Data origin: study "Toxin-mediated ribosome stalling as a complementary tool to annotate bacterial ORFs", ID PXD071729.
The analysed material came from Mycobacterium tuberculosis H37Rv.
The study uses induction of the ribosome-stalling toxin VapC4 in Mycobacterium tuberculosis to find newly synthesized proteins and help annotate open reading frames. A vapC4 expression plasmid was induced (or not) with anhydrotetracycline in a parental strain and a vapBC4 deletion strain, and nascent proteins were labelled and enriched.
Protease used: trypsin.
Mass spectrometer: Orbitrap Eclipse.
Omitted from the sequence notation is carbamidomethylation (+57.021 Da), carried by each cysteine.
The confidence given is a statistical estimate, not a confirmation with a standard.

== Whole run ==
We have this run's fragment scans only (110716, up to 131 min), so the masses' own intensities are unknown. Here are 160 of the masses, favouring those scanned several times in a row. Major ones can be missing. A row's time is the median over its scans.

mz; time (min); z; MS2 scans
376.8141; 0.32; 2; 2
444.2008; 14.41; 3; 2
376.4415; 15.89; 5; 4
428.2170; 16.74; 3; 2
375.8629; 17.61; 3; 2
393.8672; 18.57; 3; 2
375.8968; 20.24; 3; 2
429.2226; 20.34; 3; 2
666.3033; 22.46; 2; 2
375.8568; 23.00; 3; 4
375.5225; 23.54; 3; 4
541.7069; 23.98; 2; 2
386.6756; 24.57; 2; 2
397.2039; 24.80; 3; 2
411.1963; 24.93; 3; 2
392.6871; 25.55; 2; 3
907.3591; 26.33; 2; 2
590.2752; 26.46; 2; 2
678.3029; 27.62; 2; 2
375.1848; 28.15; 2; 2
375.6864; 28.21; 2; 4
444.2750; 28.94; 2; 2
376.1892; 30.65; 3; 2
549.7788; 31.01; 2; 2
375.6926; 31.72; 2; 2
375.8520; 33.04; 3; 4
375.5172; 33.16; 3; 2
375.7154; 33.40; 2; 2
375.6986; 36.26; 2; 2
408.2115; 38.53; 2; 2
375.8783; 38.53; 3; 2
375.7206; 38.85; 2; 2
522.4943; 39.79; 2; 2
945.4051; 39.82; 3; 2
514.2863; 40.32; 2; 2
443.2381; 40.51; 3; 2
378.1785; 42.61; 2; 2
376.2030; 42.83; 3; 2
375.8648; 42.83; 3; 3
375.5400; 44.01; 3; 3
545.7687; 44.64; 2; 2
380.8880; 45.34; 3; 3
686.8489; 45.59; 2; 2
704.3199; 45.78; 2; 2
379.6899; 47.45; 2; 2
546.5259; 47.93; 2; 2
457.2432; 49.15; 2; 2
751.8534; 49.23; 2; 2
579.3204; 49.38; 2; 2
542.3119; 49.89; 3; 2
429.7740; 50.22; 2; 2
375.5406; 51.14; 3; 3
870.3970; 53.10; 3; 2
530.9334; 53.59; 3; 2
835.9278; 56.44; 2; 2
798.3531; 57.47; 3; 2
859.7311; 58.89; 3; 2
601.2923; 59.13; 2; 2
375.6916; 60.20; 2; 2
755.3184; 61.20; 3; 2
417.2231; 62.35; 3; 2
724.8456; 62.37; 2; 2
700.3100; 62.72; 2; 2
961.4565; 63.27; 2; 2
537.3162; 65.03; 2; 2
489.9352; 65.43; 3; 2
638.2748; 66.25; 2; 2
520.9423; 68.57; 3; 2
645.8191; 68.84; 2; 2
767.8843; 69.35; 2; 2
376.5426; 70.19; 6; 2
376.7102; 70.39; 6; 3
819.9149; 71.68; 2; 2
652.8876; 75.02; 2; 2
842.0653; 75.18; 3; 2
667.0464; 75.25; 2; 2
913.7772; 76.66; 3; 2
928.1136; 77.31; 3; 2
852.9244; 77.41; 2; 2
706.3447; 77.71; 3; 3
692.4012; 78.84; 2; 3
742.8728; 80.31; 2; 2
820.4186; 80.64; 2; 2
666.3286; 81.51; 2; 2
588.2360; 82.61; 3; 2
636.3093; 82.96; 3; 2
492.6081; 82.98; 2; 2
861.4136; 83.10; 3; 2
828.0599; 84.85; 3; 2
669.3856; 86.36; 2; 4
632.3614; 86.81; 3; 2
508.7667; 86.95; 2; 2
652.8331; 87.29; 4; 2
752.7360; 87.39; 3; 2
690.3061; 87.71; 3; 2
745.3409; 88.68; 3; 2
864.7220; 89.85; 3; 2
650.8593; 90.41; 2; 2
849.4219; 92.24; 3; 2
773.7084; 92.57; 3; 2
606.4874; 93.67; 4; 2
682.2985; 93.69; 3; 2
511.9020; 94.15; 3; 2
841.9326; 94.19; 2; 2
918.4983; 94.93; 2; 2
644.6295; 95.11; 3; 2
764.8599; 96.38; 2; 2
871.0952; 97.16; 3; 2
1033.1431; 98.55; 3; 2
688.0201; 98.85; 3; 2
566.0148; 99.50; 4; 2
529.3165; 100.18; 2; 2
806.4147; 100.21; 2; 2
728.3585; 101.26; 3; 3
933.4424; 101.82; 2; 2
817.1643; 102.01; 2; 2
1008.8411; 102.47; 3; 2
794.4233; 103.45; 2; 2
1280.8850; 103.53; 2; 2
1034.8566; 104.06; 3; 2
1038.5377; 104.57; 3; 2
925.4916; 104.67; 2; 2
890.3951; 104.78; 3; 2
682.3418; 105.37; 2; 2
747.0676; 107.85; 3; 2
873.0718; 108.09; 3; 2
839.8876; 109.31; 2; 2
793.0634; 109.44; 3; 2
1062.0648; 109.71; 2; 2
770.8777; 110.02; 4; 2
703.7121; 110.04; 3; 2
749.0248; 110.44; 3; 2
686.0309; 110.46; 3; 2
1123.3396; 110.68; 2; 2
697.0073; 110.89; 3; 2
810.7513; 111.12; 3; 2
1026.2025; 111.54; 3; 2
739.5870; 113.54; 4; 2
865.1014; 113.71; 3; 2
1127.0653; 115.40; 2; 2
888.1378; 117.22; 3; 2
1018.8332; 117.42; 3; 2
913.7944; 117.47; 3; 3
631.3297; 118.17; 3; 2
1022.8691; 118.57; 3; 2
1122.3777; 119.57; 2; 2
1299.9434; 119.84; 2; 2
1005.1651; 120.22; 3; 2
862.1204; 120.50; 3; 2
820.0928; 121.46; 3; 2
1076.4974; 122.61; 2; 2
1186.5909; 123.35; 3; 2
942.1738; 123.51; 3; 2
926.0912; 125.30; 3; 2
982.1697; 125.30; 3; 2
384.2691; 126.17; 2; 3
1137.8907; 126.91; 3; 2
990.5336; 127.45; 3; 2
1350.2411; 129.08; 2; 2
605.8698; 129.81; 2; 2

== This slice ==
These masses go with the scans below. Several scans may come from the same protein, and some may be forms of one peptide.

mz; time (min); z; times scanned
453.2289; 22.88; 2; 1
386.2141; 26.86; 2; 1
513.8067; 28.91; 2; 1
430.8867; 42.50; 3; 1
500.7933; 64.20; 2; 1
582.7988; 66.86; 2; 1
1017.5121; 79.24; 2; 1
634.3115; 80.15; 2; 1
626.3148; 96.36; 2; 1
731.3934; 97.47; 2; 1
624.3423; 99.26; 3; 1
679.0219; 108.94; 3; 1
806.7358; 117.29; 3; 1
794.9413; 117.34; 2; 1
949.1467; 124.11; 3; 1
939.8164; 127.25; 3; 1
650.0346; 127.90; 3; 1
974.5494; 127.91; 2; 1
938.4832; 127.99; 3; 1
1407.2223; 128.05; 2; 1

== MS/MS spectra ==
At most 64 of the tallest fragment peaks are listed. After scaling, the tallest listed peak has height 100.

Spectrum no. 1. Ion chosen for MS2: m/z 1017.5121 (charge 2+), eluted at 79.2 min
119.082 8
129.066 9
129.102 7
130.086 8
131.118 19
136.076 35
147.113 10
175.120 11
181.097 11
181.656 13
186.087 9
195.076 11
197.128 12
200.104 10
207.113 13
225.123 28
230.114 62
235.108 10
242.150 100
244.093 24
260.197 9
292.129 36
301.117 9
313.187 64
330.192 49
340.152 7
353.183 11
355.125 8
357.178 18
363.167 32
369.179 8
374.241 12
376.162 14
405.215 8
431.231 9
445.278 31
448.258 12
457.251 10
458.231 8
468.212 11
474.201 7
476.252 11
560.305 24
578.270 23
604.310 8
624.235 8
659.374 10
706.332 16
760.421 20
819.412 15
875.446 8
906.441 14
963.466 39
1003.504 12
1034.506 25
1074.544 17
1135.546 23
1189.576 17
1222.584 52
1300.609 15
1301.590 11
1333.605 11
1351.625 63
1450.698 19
Matches:
1. LQAYQLQDAGADTVDANLK (99%)
Source protein: Riboflavin biosynthesis protein RibBA (ribBA, P9WHF1)
Annotated peaks: {"y1-H2O": 129.10, "y1-NH3": 130.09, "immonium Y": 136.08, "y1": 147.11, "AGA internal": 200.10, "b2-NH3": 225.12, "b2": 242.15, "DAG internal": 244.09, "y2": 260.20, "DAN internal": 301.12, "b3": 313.19, "LQD internal": 357.18, "QAY internal": 363.17, "y3": 374.24, "YQL internal": 405.22, "y4": 445.28, "a4": 448.26, "b4": 476.25, "y5": 560.31, "b5": 604.31, "y6": 659.37, "y7": 760.42, "y8": 875.45, "y10": 1003.50, "y11": 1074.54, "y12": 1189.58, "y13-NH3": 1300.61}

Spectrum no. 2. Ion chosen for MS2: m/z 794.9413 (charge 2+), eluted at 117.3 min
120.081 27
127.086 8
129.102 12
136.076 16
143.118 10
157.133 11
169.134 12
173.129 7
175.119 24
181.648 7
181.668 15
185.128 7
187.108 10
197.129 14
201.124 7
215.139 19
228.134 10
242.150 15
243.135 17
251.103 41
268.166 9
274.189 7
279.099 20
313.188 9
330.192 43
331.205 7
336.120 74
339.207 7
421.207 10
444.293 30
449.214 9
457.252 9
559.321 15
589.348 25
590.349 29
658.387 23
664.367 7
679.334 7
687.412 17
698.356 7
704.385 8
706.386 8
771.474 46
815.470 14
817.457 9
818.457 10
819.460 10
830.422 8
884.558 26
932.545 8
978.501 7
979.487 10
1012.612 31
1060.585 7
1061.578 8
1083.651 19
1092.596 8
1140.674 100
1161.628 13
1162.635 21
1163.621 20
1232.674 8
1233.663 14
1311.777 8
Matches:
1. DYGIGAQILVDLGVR (99%)
Source protein: Riboflavin biosynthesis protein RibBA (ribBA, P9WHF1)
Annotated peaks: {"immonium Y": 136.08, "y1": 175.12, "GIG internal": 228.13, "QI internal": 242.15, "a2": 251.10, "y2": 274.19, "b2": 279.10, "AQI internal": 313.19, "y3": 331.21, "b3": 336.12, "y4": 444.29, "y5": 559.32, "y6": 658.39, "y7": 771.47, "y8": 884.56, "y9": 1012.61, "y10": 1083.65, "y11": 1140.67}

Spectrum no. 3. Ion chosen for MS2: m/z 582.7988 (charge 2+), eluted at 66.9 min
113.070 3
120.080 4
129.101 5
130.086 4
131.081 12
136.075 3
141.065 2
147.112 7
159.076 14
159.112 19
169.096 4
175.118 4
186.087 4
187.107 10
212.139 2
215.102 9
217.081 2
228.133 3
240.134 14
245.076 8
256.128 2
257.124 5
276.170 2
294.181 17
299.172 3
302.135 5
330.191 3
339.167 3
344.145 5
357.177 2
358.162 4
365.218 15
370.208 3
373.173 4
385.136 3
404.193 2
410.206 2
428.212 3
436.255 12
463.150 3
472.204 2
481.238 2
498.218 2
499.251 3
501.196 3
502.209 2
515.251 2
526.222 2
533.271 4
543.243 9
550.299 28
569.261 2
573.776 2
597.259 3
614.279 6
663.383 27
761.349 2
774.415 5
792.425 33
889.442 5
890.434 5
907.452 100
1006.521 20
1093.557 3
Matches:
1. ASVDEINAAFK (99%)
Source protein: Glyceraldehyde-3-phosphate dehydrogenase (gap, P9WN83)
Annotated peaks: {"immonium F": 120.08, "y1-H2O": 129.10, "y1-NH3": 130.09, "a2": 131.08, "b2-H2O": 141.07, "y1": 147.11, "b2": 159.08, "SV-CO internal": 159.11, "SV-H2O internal": 169.10, "NA internal": 186.09, "SV internal": 187.11, "VD internal": 215.10, "DE-CO internal": 217.08, "IN internal": 228.13, "b3-H2O": 240.13, "DE internal": 245.08, "NAA internal": 257.12, "y2-H2O": 276.17, "y2": 294.18, "INA internal": 299.17, "SVD internal": 302.14, "EIN-H2O internal": 339.17, "VDE internal": 344.15, "EIN internal": 357.18, "DEI internal": 358.16, "y3": 365.22, "INAA internal": 370.21, "b4": 373.17, "NAAF internal": 404.19, "EINA internal": 428.21, "y4": 436.26, "DEIN internal": 472.20, "y5-NH3": 533.27, "y5": 550.30, "y6": 663.38, "y7-H2O": 774.42, "y7": 792.43, "y8-H2O": 889.44, "y8-NH3": 890.43, "y8": 907.45, "y9": 1006.52, "y10": 1093.56}

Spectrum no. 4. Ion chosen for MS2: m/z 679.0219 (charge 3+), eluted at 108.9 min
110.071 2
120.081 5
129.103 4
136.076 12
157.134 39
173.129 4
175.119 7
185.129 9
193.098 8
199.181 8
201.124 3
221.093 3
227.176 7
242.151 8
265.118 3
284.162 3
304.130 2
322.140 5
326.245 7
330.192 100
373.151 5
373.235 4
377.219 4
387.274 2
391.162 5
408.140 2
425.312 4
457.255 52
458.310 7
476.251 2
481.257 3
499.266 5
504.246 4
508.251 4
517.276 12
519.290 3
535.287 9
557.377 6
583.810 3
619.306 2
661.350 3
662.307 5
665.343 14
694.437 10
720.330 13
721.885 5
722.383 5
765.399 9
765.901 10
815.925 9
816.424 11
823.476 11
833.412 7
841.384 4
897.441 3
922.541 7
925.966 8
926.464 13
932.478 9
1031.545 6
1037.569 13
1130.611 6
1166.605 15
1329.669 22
Matches:
1. AIGYTSIYEDVEHVALVR (99%)
Source protein: Riboflavin biosynthesis protein RibBA (ribBA, P9WHF1)
Annotated peaks: {"immonium H": 110.07, "immonium Y": 136.08, "a2": 157.13, "y1": 175.12, "b2": 185.13, "b3": 242.15, "GYT-H2O internal": 304.13, "GYT internal": 322.14, "y3": 387.27, "YED internal": 408.14, "y4": 458.31, "y9++": 519.29, "y5": 557.38, "y10++": 583.81, "y11++": 665.34, "y6": 694.44, "y12++": 721.89, "y12++ iso1": 722.38, "y13++": 765.40, "y13++ iso1": 765.90, "y14++": 815.93, "y14++ iso1": 816.42, "y7": 823.48, "y15++": 897.44, "y8": 922.54, "y16++": 925.97, "y16++ iso1": 926.46, "y9": 1037.57, "y10": 1166.61, "y11": 1329.67}
Probably co-isolated: LIVVVLPDFGER/2 at m/z 678.90, with b2 227.18, b3 326.25, b4 425.31, y4 508.25, y6 720.33, y7 833.41, y8 932.48, y9 1031.55

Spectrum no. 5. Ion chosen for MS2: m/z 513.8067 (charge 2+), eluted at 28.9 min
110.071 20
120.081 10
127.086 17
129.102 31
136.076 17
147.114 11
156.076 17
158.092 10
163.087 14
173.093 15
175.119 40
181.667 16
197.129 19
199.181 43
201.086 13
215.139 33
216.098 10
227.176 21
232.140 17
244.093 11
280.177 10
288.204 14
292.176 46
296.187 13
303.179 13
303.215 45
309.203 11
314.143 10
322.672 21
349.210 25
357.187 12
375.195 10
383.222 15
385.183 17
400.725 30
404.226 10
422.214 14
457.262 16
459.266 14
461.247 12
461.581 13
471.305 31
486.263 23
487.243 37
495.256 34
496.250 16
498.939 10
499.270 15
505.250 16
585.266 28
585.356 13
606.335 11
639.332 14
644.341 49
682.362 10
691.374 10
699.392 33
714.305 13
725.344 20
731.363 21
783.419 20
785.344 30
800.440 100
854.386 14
Matches:
1. LLTNNPAKR (99%)
Source protein: Riboflavin biosynthesis protein RibBA (ribBA, P9WHF1)
Annotated peaks: {"y1-NH3": 158.09, "y1": 175.12, "a2": 199.18, "b2": 227.18, "y2": 303.22, "y7++": 400.73, "y8++": 457.26, "y4": 471.31, "y6-NH3": 682.36, "y6": 699.39, "y7-NH3": 783.42, "y7": 800.44}
Probably co-isolated: ELAEAEAGTH/2 at m/z 514.24, with y1 156.08, y4 385.18, y6 585.27, y7 714.31, y8 785.34

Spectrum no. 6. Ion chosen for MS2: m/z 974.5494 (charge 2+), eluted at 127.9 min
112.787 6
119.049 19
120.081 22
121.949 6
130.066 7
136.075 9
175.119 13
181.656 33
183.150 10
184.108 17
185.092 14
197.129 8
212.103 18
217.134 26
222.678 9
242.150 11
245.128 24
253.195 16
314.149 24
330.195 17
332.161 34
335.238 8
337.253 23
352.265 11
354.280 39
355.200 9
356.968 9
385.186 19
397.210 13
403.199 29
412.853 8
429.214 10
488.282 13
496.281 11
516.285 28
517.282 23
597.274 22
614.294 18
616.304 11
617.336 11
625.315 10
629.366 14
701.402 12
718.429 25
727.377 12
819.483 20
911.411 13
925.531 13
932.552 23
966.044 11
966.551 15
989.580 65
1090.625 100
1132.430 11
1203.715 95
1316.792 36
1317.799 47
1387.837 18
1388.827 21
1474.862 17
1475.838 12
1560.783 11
Matches:
1. QTPFSAIITGLTPFLVSR (99%)
Source protein: Pup deamidase/depupylase (dop, P9WNU9)
Annotated peaks: {"immonium F": 120.08, "y1": 175.12, "b2-H2O": 212.10, "y2-NH3": 245.13, "PFS-H2O internal": 314.15, "PFS internal": 332.16, "PFSA internal": 403.20, "PFSAI internal": 516.29, "b6-H2O": 614.29, "PFSAII internal": 629.37, "y6-NH3": 701.40, "y6": 718.43, "b7-H2O": 727.38, "y7": 819.48, "y8": 932.55, "parent-NH3++": 966.04, "parent-NH3++ iso1": 966.55, "y9": 989.58, "y10": 1090.63, "y11": 1203.72, "y12": 1316.79, "y12 iso1": 1317.80, "y13": 1387.84, "y14": 1474.86}

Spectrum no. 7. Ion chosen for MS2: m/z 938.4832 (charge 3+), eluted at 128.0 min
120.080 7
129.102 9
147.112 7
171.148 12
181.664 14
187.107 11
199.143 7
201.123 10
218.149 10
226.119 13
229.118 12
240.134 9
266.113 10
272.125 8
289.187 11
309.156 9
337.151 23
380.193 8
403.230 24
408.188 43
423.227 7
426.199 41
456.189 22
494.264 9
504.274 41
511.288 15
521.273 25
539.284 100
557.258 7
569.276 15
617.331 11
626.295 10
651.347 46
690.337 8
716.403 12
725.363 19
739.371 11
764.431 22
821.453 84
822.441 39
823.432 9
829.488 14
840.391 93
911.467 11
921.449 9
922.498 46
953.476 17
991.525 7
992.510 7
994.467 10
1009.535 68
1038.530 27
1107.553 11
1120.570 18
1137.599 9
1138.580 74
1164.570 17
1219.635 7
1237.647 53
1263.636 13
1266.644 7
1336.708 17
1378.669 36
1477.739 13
Matches:
1. EGPAALPWGDLGVDVVVESTGLFTNAAK (99%)
Source protein: Glyceraldehyde-3-phosphate dehydrogenase (gap, P9WN83)
Annotated peaks: {"immonium F": 120.08, "y1-H2O": 129.10, "y1": 147.11, "VV-CO internal": 171.15, "VV internal": 199.14, "y2-NH3": 201.12, "y2": 218.15, "GPA internal": 226.12, "DL internal": 229.12, "PAA internal": 240.13, "b3-H2O": 266.11, "GVD internal": 272.13, "y3": 289.19, "b4-H2O": 337.15, "y4": 403.23, "b5-H2O": 408.19, "b5": 426.20, "PWGD internal": 456.19, "y5": 504.27, "a6": 511.29, "b6-H2O": 521.27, "b6": 539.28, "PWGDL internal": 569.28, "PWGDLG internal": 626.30, "y6": 651.35, "y7": 764.43, "y8": 821.45, "y9": 922.50, "y10-H2O": 991.53, "y10-NH3": 992.51, "b10": 994.47, "y10": 1009.54, "b11": 1107.55, "y11-H2O": 1120.57, "y11": 1138.58, "b12": 1164.57, "y12-H2O": 1219.64, "y12": 1237.65, "b13": 1263.64, "y13": 1336.71, "b14": 1378.67, "b15": 1477.74}

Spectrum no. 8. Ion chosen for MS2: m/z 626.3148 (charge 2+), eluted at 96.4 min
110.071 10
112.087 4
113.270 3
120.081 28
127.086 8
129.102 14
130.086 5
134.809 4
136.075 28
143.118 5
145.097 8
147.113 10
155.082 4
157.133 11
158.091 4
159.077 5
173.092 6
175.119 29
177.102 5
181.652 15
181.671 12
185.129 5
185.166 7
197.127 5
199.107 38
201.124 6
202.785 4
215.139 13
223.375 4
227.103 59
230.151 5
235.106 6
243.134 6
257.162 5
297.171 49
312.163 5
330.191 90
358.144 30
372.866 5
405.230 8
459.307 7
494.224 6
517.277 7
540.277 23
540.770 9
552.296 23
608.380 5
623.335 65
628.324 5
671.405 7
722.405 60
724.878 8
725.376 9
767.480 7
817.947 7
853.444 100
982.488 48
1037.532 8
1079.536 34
Matches:
1. ATPEMVAFMVR (99%)
Source protein: Riboflavin biosynthesis protein RibBA (ribBA, P9WHF1)
Annotated peaks: {"immonium R-NH3": 112.09, "immonium F": 120.08, "a2": 145.10, "b2-H2O": 155.08, "y1-NH3": 158.09, "b2": 173.09, "y1": 175.12, "TP internal": 199.11, "PE internal": 227.10, "y2-NH3": 257.16, "PEM internal": 358.14, "y3": 405.23, "y9++": 540.28, "y4": 552.30, "y5": 623.34, "y6": 722.41, "y7": 853.44, "y8": 982.49, "y9": 1079.54}

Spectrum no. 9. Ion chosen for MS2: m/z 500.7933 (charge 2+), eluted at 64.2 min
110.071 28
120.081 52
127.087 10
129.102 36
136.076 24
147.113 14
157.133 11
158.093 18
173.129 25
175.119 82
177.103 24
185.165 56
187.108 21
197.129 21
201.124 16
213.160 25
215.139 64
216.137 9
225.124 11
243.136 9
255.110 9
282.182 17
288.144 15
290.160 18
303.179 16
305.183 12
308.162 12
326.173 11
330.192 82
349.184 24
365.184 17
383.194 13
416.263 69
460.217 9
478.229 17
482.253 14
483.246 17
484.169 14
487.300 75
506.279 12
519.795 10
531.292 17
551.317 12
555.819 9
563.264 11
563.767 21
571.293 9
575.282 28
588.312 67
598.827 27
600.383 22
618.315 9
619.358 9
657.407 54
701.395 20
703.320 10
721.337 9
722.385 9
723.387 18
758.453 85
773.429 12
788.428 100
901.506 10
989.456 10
Matches:
1. ELTGLALQR (99%)
Source protein: Pup deamidase/depupylase (dop, P9WNU9)
Annotated peaks: {"y1-NH3": 158.09, "y1": 175.12, "a2": 215.14, "b2-H2O": 225.12, "b2": 243.14, "y2": 303.18, "b3-H2O": 326.17, "b4-H2O": 383.19, "y3": 416.26, "y4": 487.30, "y5": 600.38, "y6": 657.41, "y7": 758.45}

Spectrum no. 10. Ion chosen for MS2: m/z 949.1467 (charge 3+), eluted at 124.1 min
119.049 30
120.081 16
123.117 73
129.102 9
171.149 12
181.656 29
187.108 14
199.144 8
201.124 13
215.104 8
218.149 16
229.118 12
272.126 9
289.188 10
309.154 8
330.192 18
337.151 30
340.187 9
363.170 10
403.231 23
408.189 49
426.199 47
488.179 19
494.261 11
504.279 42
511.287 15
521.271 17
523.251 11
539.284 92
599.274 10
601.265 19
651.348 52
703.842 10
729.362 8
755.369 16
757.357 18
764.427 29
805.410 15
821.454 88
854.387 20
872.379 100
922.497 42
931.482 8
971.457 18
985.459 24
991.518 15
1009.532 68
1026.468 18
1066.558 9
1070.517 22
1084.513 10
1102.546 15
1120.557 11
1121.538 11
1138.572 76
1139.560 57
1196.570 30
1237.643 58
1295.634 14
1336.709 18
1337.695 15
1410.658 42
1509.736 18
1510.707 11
Compared with scan 7, this peptide measures about 31.99 Da heavier. The peaks in common include that scan's y6, y7, y8, y9, y10, y11, y12 and y13. Moved by the same mass: that scan's b10 to 1026.47, b12 to 1196.57, b13 to 1295.63, b14 to 1410.66, b15 to 1509.74.
Matches:
1. EGPAALPW[Dioxidation]GDLGVDVVVESTGLFTNAAK (85%)
Source protein: Glyceraldehyde-3-phosphate dehydrogenase (gap, P9WN83)
Annotated peaks: {"immonium F": 120.08, "y1-H2O": 129.10, "VV-CO internal": 171.15, "VD-CO internal": 187.11, "VV internal": 199.14, "y2-NH3": 201.12, "VD internal": 215.10, "y2": 218.15, "DL internal": 229.12, "GVD internal": 272.13, "y3": 289.19, "b4-H2O": 337.15, "FTN internal": 363.17, "y4": 403.23, "b5-H2O": 408.19, "b5": 426.20, "PW[Dioxidation]GD internal": 488.18, "y5": 504.28, "a6": 511.29, "b6-H2O": 521.27, "b6": 539.28, "PW[Dioxidation]GDL internal": 601.27, "y6": 651.35, "y7": 764.43, "y8": 821.45, "y9": 922.50, "y10-H2O": 991.52, "y10": 1009.53, "b10": 1026.47, "y11-H2O": 1120.56, "b11-H2O": 1121.54, "y11": 1138.57, "b12": 1196.57, "y12": 1237.64, "b13": 1295.63, "y13": 1336.71, "b14": 1410.66, "b15": 1509.74}

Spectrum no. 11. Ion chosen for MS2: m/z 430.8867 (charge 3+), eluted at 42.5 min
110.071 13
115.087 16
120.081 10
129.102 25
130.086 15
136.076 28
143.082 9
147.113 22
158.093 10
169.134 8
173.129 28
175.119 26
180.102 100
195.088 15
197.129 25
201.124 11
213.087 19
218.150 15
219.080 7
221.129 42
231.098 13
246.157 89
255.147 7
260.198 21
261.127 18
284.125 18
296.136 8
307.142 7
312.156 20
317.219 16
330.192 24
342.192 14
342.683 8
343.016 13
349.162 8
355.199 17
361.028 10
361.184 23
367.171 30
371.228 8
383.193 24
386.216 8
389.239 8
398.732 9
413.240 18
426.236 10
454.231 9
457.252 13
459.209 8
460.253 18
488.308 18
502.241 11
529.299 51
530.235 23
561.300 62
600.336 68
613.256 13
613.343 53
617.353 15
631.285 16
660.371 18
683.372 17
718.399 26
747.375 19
Matches:
1. HGTAYTVTVDAR (99%)
Source protein: Riboflavin biosynthesis protein RibBA (ribBA, P9WHF1)
Annotated peaks: {"immonium H": 110.07, "immonium Y": 136.08, "y1-NH3": 158.09, "y1": 175.12, "b2": 195.09, "y2": 246.16, "b3": 296.14, "b6-H2O++": 307.14, "b4-H2O": 349.16, "y3": 361.18, "b4": 367.17, "y8-NH3++": 454.23, "y4": 460.25, "a5": 502.24, "b5": 530.24, "y5": 561.30, "b6": 631.29, "y6": 660.37}
Probably co-isolated: LM[Oxidation]APDVAK/2 at m/z 430.73, with y1 147.11, y2 218.15, b2 261.13, y3 317.22, y5 529.30, y6 600.34, y7 747.38

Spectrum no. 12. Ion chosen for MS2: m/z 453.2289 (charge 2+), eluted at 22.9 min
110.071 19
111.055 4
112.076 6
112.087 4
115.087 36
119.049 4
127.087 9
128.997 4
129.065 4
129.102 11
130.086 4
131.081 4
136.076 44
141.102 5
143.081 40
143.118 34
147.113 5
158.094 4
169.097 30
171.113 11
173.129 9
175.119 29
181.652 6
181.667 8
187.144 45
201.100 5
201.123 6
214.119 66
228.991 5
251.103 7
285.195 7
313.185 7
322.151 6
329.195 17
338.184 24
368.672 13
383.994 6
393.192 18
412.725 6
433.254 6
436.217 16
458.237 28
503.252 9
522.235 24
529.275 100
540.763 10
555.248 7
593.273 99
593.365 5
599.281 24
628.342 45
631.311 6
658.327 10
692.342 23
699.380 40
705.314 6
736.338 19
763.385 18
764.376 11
Matches:
1. AAAVAEAM[Oxidation]R (99%)
Source protein: Probable transcriptional regulatory protein NarL (narL, P9WGM5)
Annotated peaks: {"immonium R-NH3": 112.09, "a2": 115.09, "b2": 143.08, "y1-NH3": 158.09, "y1": 175.12, "b3": 214.12, "a4": 285.20, "b4": 313.19, "y2": 322.15, "y3-CH4SO": 329.20, "y3": 393.19, "y4-CH4SO": 458.24, "y4": 522.24, "y5-CH4SO": 529.28, "y5": 593.27, "y6-CH4SO": 628.34, "y6": 692.34, "y7-CH4SO": 699.38, "y7": 763.39}

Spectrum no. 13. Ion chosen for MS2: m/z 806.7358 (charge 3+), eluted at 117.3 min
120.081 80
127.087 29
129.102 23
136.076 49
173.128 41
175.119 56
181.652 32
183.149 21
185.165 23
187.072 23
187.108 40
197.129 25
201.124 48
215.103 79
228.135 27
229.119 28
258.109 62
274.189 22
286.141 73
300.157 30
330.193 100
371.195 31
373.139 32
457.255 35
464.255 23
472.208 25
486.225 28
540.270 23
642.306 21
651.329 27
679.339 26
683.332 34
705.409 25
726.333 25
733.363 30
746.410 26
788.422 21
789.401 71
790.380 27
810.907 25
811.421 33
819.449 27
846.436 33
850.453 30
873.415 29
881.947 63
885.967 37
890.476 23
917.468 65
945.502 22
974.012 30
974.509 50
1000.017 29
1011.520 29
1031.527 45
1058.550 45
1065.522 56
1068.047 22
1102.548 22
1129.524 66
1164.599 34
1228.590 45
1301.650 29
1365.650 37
Matches:
1. VDAADLAAAGVVHVANAFGEM[Oxidation]FAR (99%)
Source protein: Possible lipid carrier protein or keto acyl-CoA thiolase (Rv0914c, I6XWJ8)
Annotated peaks: {"immonium F": 120.08, "y1": 175.12, "a2": 187.11, "b2": 215.10, "AGV internal": 228.14, "DAA internal": 258.11, "b3": 286.14, "ADL internal": 300.16, "AADL internal": 371.20, "DAAD internal": 373.14, "b5": 472.21, "y4": 540.27, "y12-CH4SO++": 651.33, "y12++": 683.33, "y6": 726.33, "y15++": 810.91, "y16++": 846.44, "y17-NH3++": 873.42, "y17++": 881.95, "y18++": 917.47, "y19++": 974.01, "y19++ iso1": 974.51, "y20++": 1031.53, "y10-CH4SO": 1065.52, "y22++": 1102.55, "y10": 1129.52, "y11-CH4SO": 1164.60, "y11": 1228.59, "y12-CH4SO": 1301.65, "y12": 1365.65}

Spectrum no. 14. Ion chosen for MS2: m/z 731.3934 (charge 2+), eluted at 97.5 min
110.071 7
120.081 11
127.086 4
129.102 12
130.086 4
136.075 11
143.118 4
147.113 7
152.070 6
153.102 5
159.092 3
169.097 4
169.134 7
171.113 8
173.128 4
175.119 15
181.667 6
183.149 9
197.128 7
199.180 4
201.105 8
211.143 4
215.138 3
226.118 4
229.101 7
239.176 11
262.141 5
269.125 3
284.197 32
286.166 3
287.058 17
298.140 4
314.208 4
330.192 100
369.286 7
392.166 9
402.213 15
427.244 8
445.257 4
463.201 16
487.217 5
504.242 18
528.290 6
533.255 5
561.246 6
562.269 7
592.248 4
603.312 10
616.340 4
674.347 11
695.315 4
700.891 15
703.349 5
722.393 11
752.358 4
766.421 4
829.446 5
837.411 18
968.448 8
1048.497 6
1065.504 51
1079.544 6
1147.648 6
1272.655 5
Matches:
1. LGLLPMYAVNQDK (99%)
Source protein: Riboflavin biosynthesis protein RibBA (ribBA, P9WHF1)
Annotated peaks: {"y1-H2O": 129.10, "y1-NH3": 130.09, "immonium Y": 136.08, "a2": 143.12, "y1": 147.11, "b2-H2O": 153.10, "b2": 171.11, "y2": 262.14, "b3": 284.20, "PMY internal": 392.17, "PMYA internal": 463.20, "y4-NH3": 487.22, "y4": 504.24, "y9++": 533.26, "PMYAV internal": 562.27, "y5": 603.31, "y6": 674.35, "parent-H2O++": 722.39, "y7": 837.41, "y8": 968.45, "y9": 1065.50}

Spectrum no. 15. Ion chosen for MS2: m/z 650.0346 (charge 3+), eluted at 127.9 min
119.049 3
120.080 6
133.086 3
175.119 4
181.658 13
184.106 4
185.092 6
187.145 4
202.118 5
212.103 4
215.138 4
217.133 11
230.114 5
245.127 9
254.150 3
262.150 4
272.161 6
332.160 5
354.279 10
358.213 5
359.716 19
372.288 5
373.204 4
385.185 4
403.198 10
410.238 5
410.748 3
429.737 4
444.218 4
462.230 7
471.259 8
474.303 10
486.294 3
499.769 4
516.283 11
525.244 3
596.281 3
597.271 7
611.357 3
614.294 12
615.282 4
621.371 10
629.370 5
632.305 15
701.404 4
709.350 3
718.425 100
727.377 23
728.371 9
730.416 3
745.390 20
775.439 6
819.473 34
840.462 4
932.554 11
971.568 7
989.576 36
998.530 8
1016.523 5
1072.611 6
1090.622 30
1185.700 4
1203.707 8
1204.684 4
Same neutral mass as scan 6, in a different charge state and at about the same time. Recurring here: scan 6's y1, y6, y7, y8, y9, y10 and y11.
Matches:
1. QTPFSAIITGLTPFLVSR (99%)
Source protein: Pup deamidase/depupylase (dop, P9WNU9)
Annotated peaks: {"immonium F": 120.08, "y1": 175.12, "IT-CO internal": 187.15, "a2": 202.12, "b2-H2O": 212.10, "IT internal": 215.14, "b2": 230.11, "y2-NH3": 245.13, "SAI-H2O internal": 254.15, "y2": 262.15, "SAI internal": 272.16, "PFS internal": 332.16, "PFL internal": 358.21, "y6++": 359.72, "TGLT internal": 373.20, "PFSA internal": 403.20, "y7++": 410.24, "y4": 474.30, "PFSAI internal": 516.28, "b6-H2O": 614.29, "b6-NH3": 615.28, "y5": 621.37, "b6": 632.31, "y6-NH3": 701.40, "y6": 718.43, "b7-H2O": 727.38, "b7": 745.39, "y7": 819.47, "b8-H2O": 840.46, "y8": 932.55, "y9-H2O": 971.57, "y9": 989.58, "b10-H2O": 998.53, "y10-H2O": 1072.61, "y10": 1090.62, "y11-H2O": 1185.70, "y11": 1203.71}

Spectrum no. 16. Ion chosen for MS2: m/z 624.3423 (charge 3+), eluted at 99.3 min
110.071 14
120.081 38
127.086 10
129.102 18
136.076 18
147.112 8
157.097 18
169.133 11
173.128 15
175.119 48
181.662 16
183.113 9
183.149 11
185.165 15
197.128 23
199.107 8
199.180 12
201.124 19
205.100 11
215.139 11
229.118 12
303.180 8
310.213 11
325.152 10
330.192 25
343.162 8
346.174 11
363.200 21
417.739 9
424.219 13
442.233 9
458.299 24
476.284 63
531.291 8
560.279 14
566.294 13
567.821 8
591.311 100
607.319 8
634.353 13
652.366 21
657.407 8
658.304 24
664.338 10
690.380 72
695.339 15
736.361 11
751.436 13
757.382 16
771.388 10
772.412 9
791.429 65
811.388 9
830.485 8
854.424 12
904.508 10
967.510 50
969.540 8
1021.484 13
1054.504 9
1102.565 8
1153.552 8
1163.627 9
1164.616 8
Matches:
1. VPIPTGSVTDLTVDLSTR (99%)
Source protein: Glyceraldehyde-3-phosphate dehydrogenase (gap, P9WN83)
Annotated peaks: {"a2": 169.13, "VT-CO internal": 173.13, "y1": 175.12, "VT-H2O internal": 183.11, "b2": 197.13, "PT internal": 199.11, "VT internal": 201.12, "LT internal": 215.14, "DL internal": 229.12, "b3": 310.21, "PTGS internal": 343.16, "y3-NH3": 346.17, "y3": 363.20, "PTGSV internal": 442.23, "y4": 476.28, "y5": 591.31, "b7-H2O": 634.35, "b7": 652.37, "y6": 690.38, "b8": 751.44, "y7": 791.43, "y8": 904.51, "b10": 967.51, "y10-H2O": 1102.57, "b12-H2O": 1163.63}

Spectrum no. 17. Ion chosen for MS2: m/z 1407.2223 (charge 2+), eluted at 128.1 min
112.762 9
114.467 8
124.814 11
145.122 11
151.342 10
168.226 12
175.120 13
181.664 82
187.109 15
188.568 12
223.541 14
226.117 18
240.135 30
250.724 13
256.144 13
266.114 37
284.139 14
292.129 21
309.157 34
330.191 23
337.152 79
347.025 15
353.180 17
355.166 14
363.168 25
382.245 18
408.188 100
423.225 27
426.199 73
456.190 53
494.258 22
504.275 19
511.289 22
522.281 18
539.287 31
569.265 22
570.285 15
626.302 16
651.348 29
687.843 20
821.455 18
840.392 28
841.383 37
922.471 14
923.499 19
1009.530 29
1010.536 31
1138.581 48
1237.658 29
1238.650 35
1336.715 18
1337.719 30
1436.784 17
Same neutral mass as scan 7, at another charge and at about the same time. Recurring here: that scan's b6, y5, y6, y8, y10, y11, y12 and y13.
Matches:
1. EGPAALPWGDLGVDVVVESTGLFTNAAK (90%)
Source protein: Glyceraldehyde-3-phosphate dehydrogenase (gap, P9WN83)
Annotated peaks: {"GPA internal": 226.12, "PAA internal": 240.14, "b3-H2O": 266.11, "b4-H2O": 337.15, "b4": 355.17, "FTN internal": 363.17, "b5-H2O": 408.19, "b5": 426.20, "PWGD internal": 456.19, "y5": 504.28, "a6": 511.29, "b6": 539.29, "y6": 651.35, "y8": 821.46, "y10": 1009.53, "y10 iso1": 1010.54, "y11": 1138.58, "y12": 1237.66, "y13": 1336.72, "y13 iso1": 1337.72}

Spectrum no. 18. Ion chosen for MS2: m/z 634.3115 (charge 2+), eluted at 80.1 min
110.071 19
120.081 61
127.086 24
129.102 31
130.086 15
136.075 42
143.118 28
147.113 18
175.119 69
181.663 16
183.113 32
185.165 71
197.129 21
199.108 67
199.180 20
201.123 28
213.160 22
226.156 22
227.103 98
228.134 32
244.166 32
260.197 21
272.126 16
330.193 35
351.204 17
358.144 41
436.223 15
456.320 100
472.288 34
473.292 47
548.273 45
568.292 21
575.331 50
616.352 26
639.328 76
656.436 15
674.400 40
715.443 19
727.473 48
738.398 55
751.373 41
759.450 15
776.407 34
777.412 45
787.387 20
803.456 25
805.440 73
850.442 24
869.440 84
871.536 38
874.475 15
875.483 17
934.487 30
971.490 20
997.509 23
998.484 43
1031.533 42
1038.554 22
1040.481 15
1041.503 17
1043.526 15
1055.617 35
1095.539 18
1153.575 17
Against scan 8, the neutral mass is about 15.99 Da heavier. Recurring here: scan 8's y1. Shifted by that mass: that scan's y4 to 568.29, y5 to 639.33, y6 to 738.40, y7 to 869.44, y8 to 998.48.
Matches:
1. ATPEMVAFM[Oxidation]VR (99%)
Source protein: Riboflavin biosynthesis protein RibBA (ribBA, P9WHF1)
Annotated peaks: {"immonium F": 120.08, "y1": 175.12, "PEM internal": 358.14, "y9++": 548.27, "y4": 568.29, "y5-CH4SO": 575.33, "y5": 639.33, "y6-CH4SO": 674.40, "y6": 738.40, "y7-CH4SO": 805.44, "y7": 869.44, "y8-CH4SO": 934.49, "y8": 998.48, "y9-CH4SO": 1031.53, "y9": 1095.54}
Probably co-isolated: VIDNVATVPVLK/2 at m/z 634.39, with y1 147.11, b2 213.16, y2 260.20, y4 456.32, y6 656.44, y7 727.47, y10 1055.62

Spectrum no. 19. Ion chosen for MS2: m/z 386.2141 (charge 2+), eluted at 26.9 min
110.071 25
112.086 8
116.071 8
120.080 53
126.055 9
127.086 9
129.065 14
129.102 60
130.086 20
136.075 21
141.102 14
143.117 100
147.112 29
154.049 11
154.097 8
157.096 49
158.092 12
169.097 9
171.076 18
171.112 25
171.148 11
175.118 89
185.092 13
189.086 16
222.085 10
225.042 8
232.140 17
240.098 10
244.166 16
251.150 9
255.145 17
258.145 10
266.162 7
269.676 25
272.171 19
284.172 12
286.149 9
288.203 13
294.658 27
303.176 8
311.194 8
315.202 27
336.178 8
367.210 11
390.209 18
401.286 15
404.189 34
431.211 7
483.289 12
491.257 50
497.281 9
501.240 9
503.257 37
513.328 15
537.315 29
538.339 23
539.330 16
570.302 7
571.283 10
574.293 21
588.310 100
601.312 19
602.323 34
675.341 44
Matches:
1. GIGLM[Oxidation]HK (95%)
Source protein: Riboflavin biosynthesis protein RibBA (ribBA, P9WHF1)
Annotated peaks: {"immonium H": 110.07, "y1-H2O": 129.10, "y1-NH3": 130.09, "a2": 143.12, "y1": 147.11, "b2": 171.11, "y2-H2O": 266.16, "y2": 284.17, "y3-CH4SO": 367.21, "y3": 431.21, "y5-CH4SO": 537.32, "y5": 601.31}

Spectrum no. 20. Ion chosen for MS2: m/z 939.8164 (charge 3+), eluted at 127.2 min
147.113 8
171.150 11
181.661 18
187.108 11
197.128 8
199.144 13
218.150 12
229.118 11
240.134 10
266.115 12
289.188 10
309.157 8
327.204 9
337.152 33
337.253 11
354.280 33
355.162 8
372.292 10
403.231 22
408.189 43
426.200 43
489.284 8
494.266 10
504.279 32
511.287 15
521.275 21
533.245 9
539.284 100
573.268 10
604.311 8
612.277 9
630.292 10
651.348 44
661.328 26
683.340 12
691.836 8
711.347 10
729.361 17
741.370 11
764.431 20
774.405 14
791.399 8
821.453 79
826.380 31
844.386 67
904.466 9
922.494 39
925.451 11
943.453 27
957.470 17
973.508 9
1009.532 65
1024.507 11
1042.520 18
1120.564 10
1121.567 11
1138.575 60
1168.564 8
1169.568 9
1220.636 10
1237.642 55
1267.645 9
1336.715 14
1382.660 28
Against scan 17, the neutral mass is about 4.00 Da heavier. Shared peaks include scan 17's b6, y5, y6, y8, y10, y11, y12 and y13.
Matches:
1. EGPAALPW[Trp->Kynurenin]GDLGVDVVVESTGLFTNAAK (80%)
Source protein: Glyceraldehyde-3-phosphate dehydrogenase (gap, P9WN83), if the peptide is right
Annotated peaks: {"y1": 147.11, "VV-CO internal": 171.15, "VV internal": 199.14, "y2": 218.15, "DL internal": 229.12, "PAA internal": 240.13, "b3-H2O": 266.12, "y3": 289.19, "b4-H2O": 337.15, "b4": 355.16, "y4": 403.23, "b5-H2O": 408.19, "b5": 426.20, "y5": 504.28, "a6": 511.29, "b6-H2O": 521.28, "b6": 539.28, "PW[Trp->Kynurenin]GDL internal": 573.27, "PW[Trp->Kynurenin]GDLG internal": 630.29, "y6": 651.35, "y7": 764.43, "y8": 821.45, "y9": 922.49, "y10": 1009.53, "y11-H2O": 1120.56, "y11-H2O iso1": 1121.57, "y11": 1138.58, "b12": 1168.56, "b12 iso1": 1169.57, "y12": 1237.64, "b13": 1267.65, "y13": 1336.72, "b14": 1382.66}

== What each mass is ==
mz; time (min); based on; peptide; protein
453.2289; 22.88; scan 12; AAAVAEAM[Oxidation]R; narL
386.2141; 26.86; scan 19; GIGLM[Oxidation]HK; ribBA
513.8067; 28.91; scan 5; LLTNNPAKR; ribBA
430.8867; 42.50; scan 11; HGTAYTVTVDAR; ribBA
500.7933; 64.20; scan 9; ELTGLALQR; dop
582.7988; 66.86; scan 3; ASVDEINAAFK; gap
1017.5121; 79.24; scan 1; LQAYQLQDAGADTVDANLK; ribBA
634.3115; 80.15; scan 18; ATPEMVAFM[Oxidation]VR; ribBA
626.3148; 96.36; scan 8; ATPEMVAFMVR; ribBA
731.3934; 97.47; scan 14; LGLLPMYAVNQDK; ribBA
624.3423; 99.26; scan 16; VPIPTGSVTDLTVDLSTR; gap
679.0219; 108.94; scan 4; AIGYTSIYEDVEHVALVR; ribBA
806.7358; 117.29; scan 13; VDAADLAAAGVVHVANAFGEM[Oxidation]FAR; Possible lipid carrier protein or keto acyl-CoA thiolase (I6XWJ8)
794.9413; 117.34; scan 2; DYGIGAQILVDLGVR; ribBA
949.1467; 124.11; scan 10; EGPAALPW[Dioxidation]GDLGVDVVVESTGLFTNAAK; gap
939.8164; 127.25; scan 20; EGPAALPW[Trp->Kynurenin]GDLGVDVVVESTGLFTNAAK (uncertain); gap, if the peptide is right
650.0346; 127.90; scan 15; QTPFSAIITGLTPFLVSR; dop
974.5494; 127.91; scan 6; QTPFSAIITGLTPFLVSR; dop
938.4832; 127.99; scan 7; EGPAALPWGDLGVDVVVESTGLFTNAAK; gap
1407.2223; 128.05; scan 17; EGPAALPWGDLGVDVVVESTGLFTNAAK; gap

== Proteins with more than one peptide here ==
- Scans 1, 2, 4, 5, 8, 11, 14, 18 and 19: 8 peptides of Riboflavin biosynthesis protein RibBA (ribBA, P9WHF1). These scans cover residues 41-51, 69-93, 226-243, 306-331, 340-354 and 358-366 of its 425 residues.
- Scans 3, 7, 10, 16 and 17: 3 peptides of Glyceraldehyde-3-phosphate dehydrogenase (gap, P9WN83). These scans cover residues 85-112 and 240-268 of its 339 residues. Scan 20 may belong here too.
- Scans 6, 9 and 15: 2 peptides of Pup deamidase/depupylase (dop, P9WNU9). These scans cover residues 164-181 and 311-319 of its 505 residues.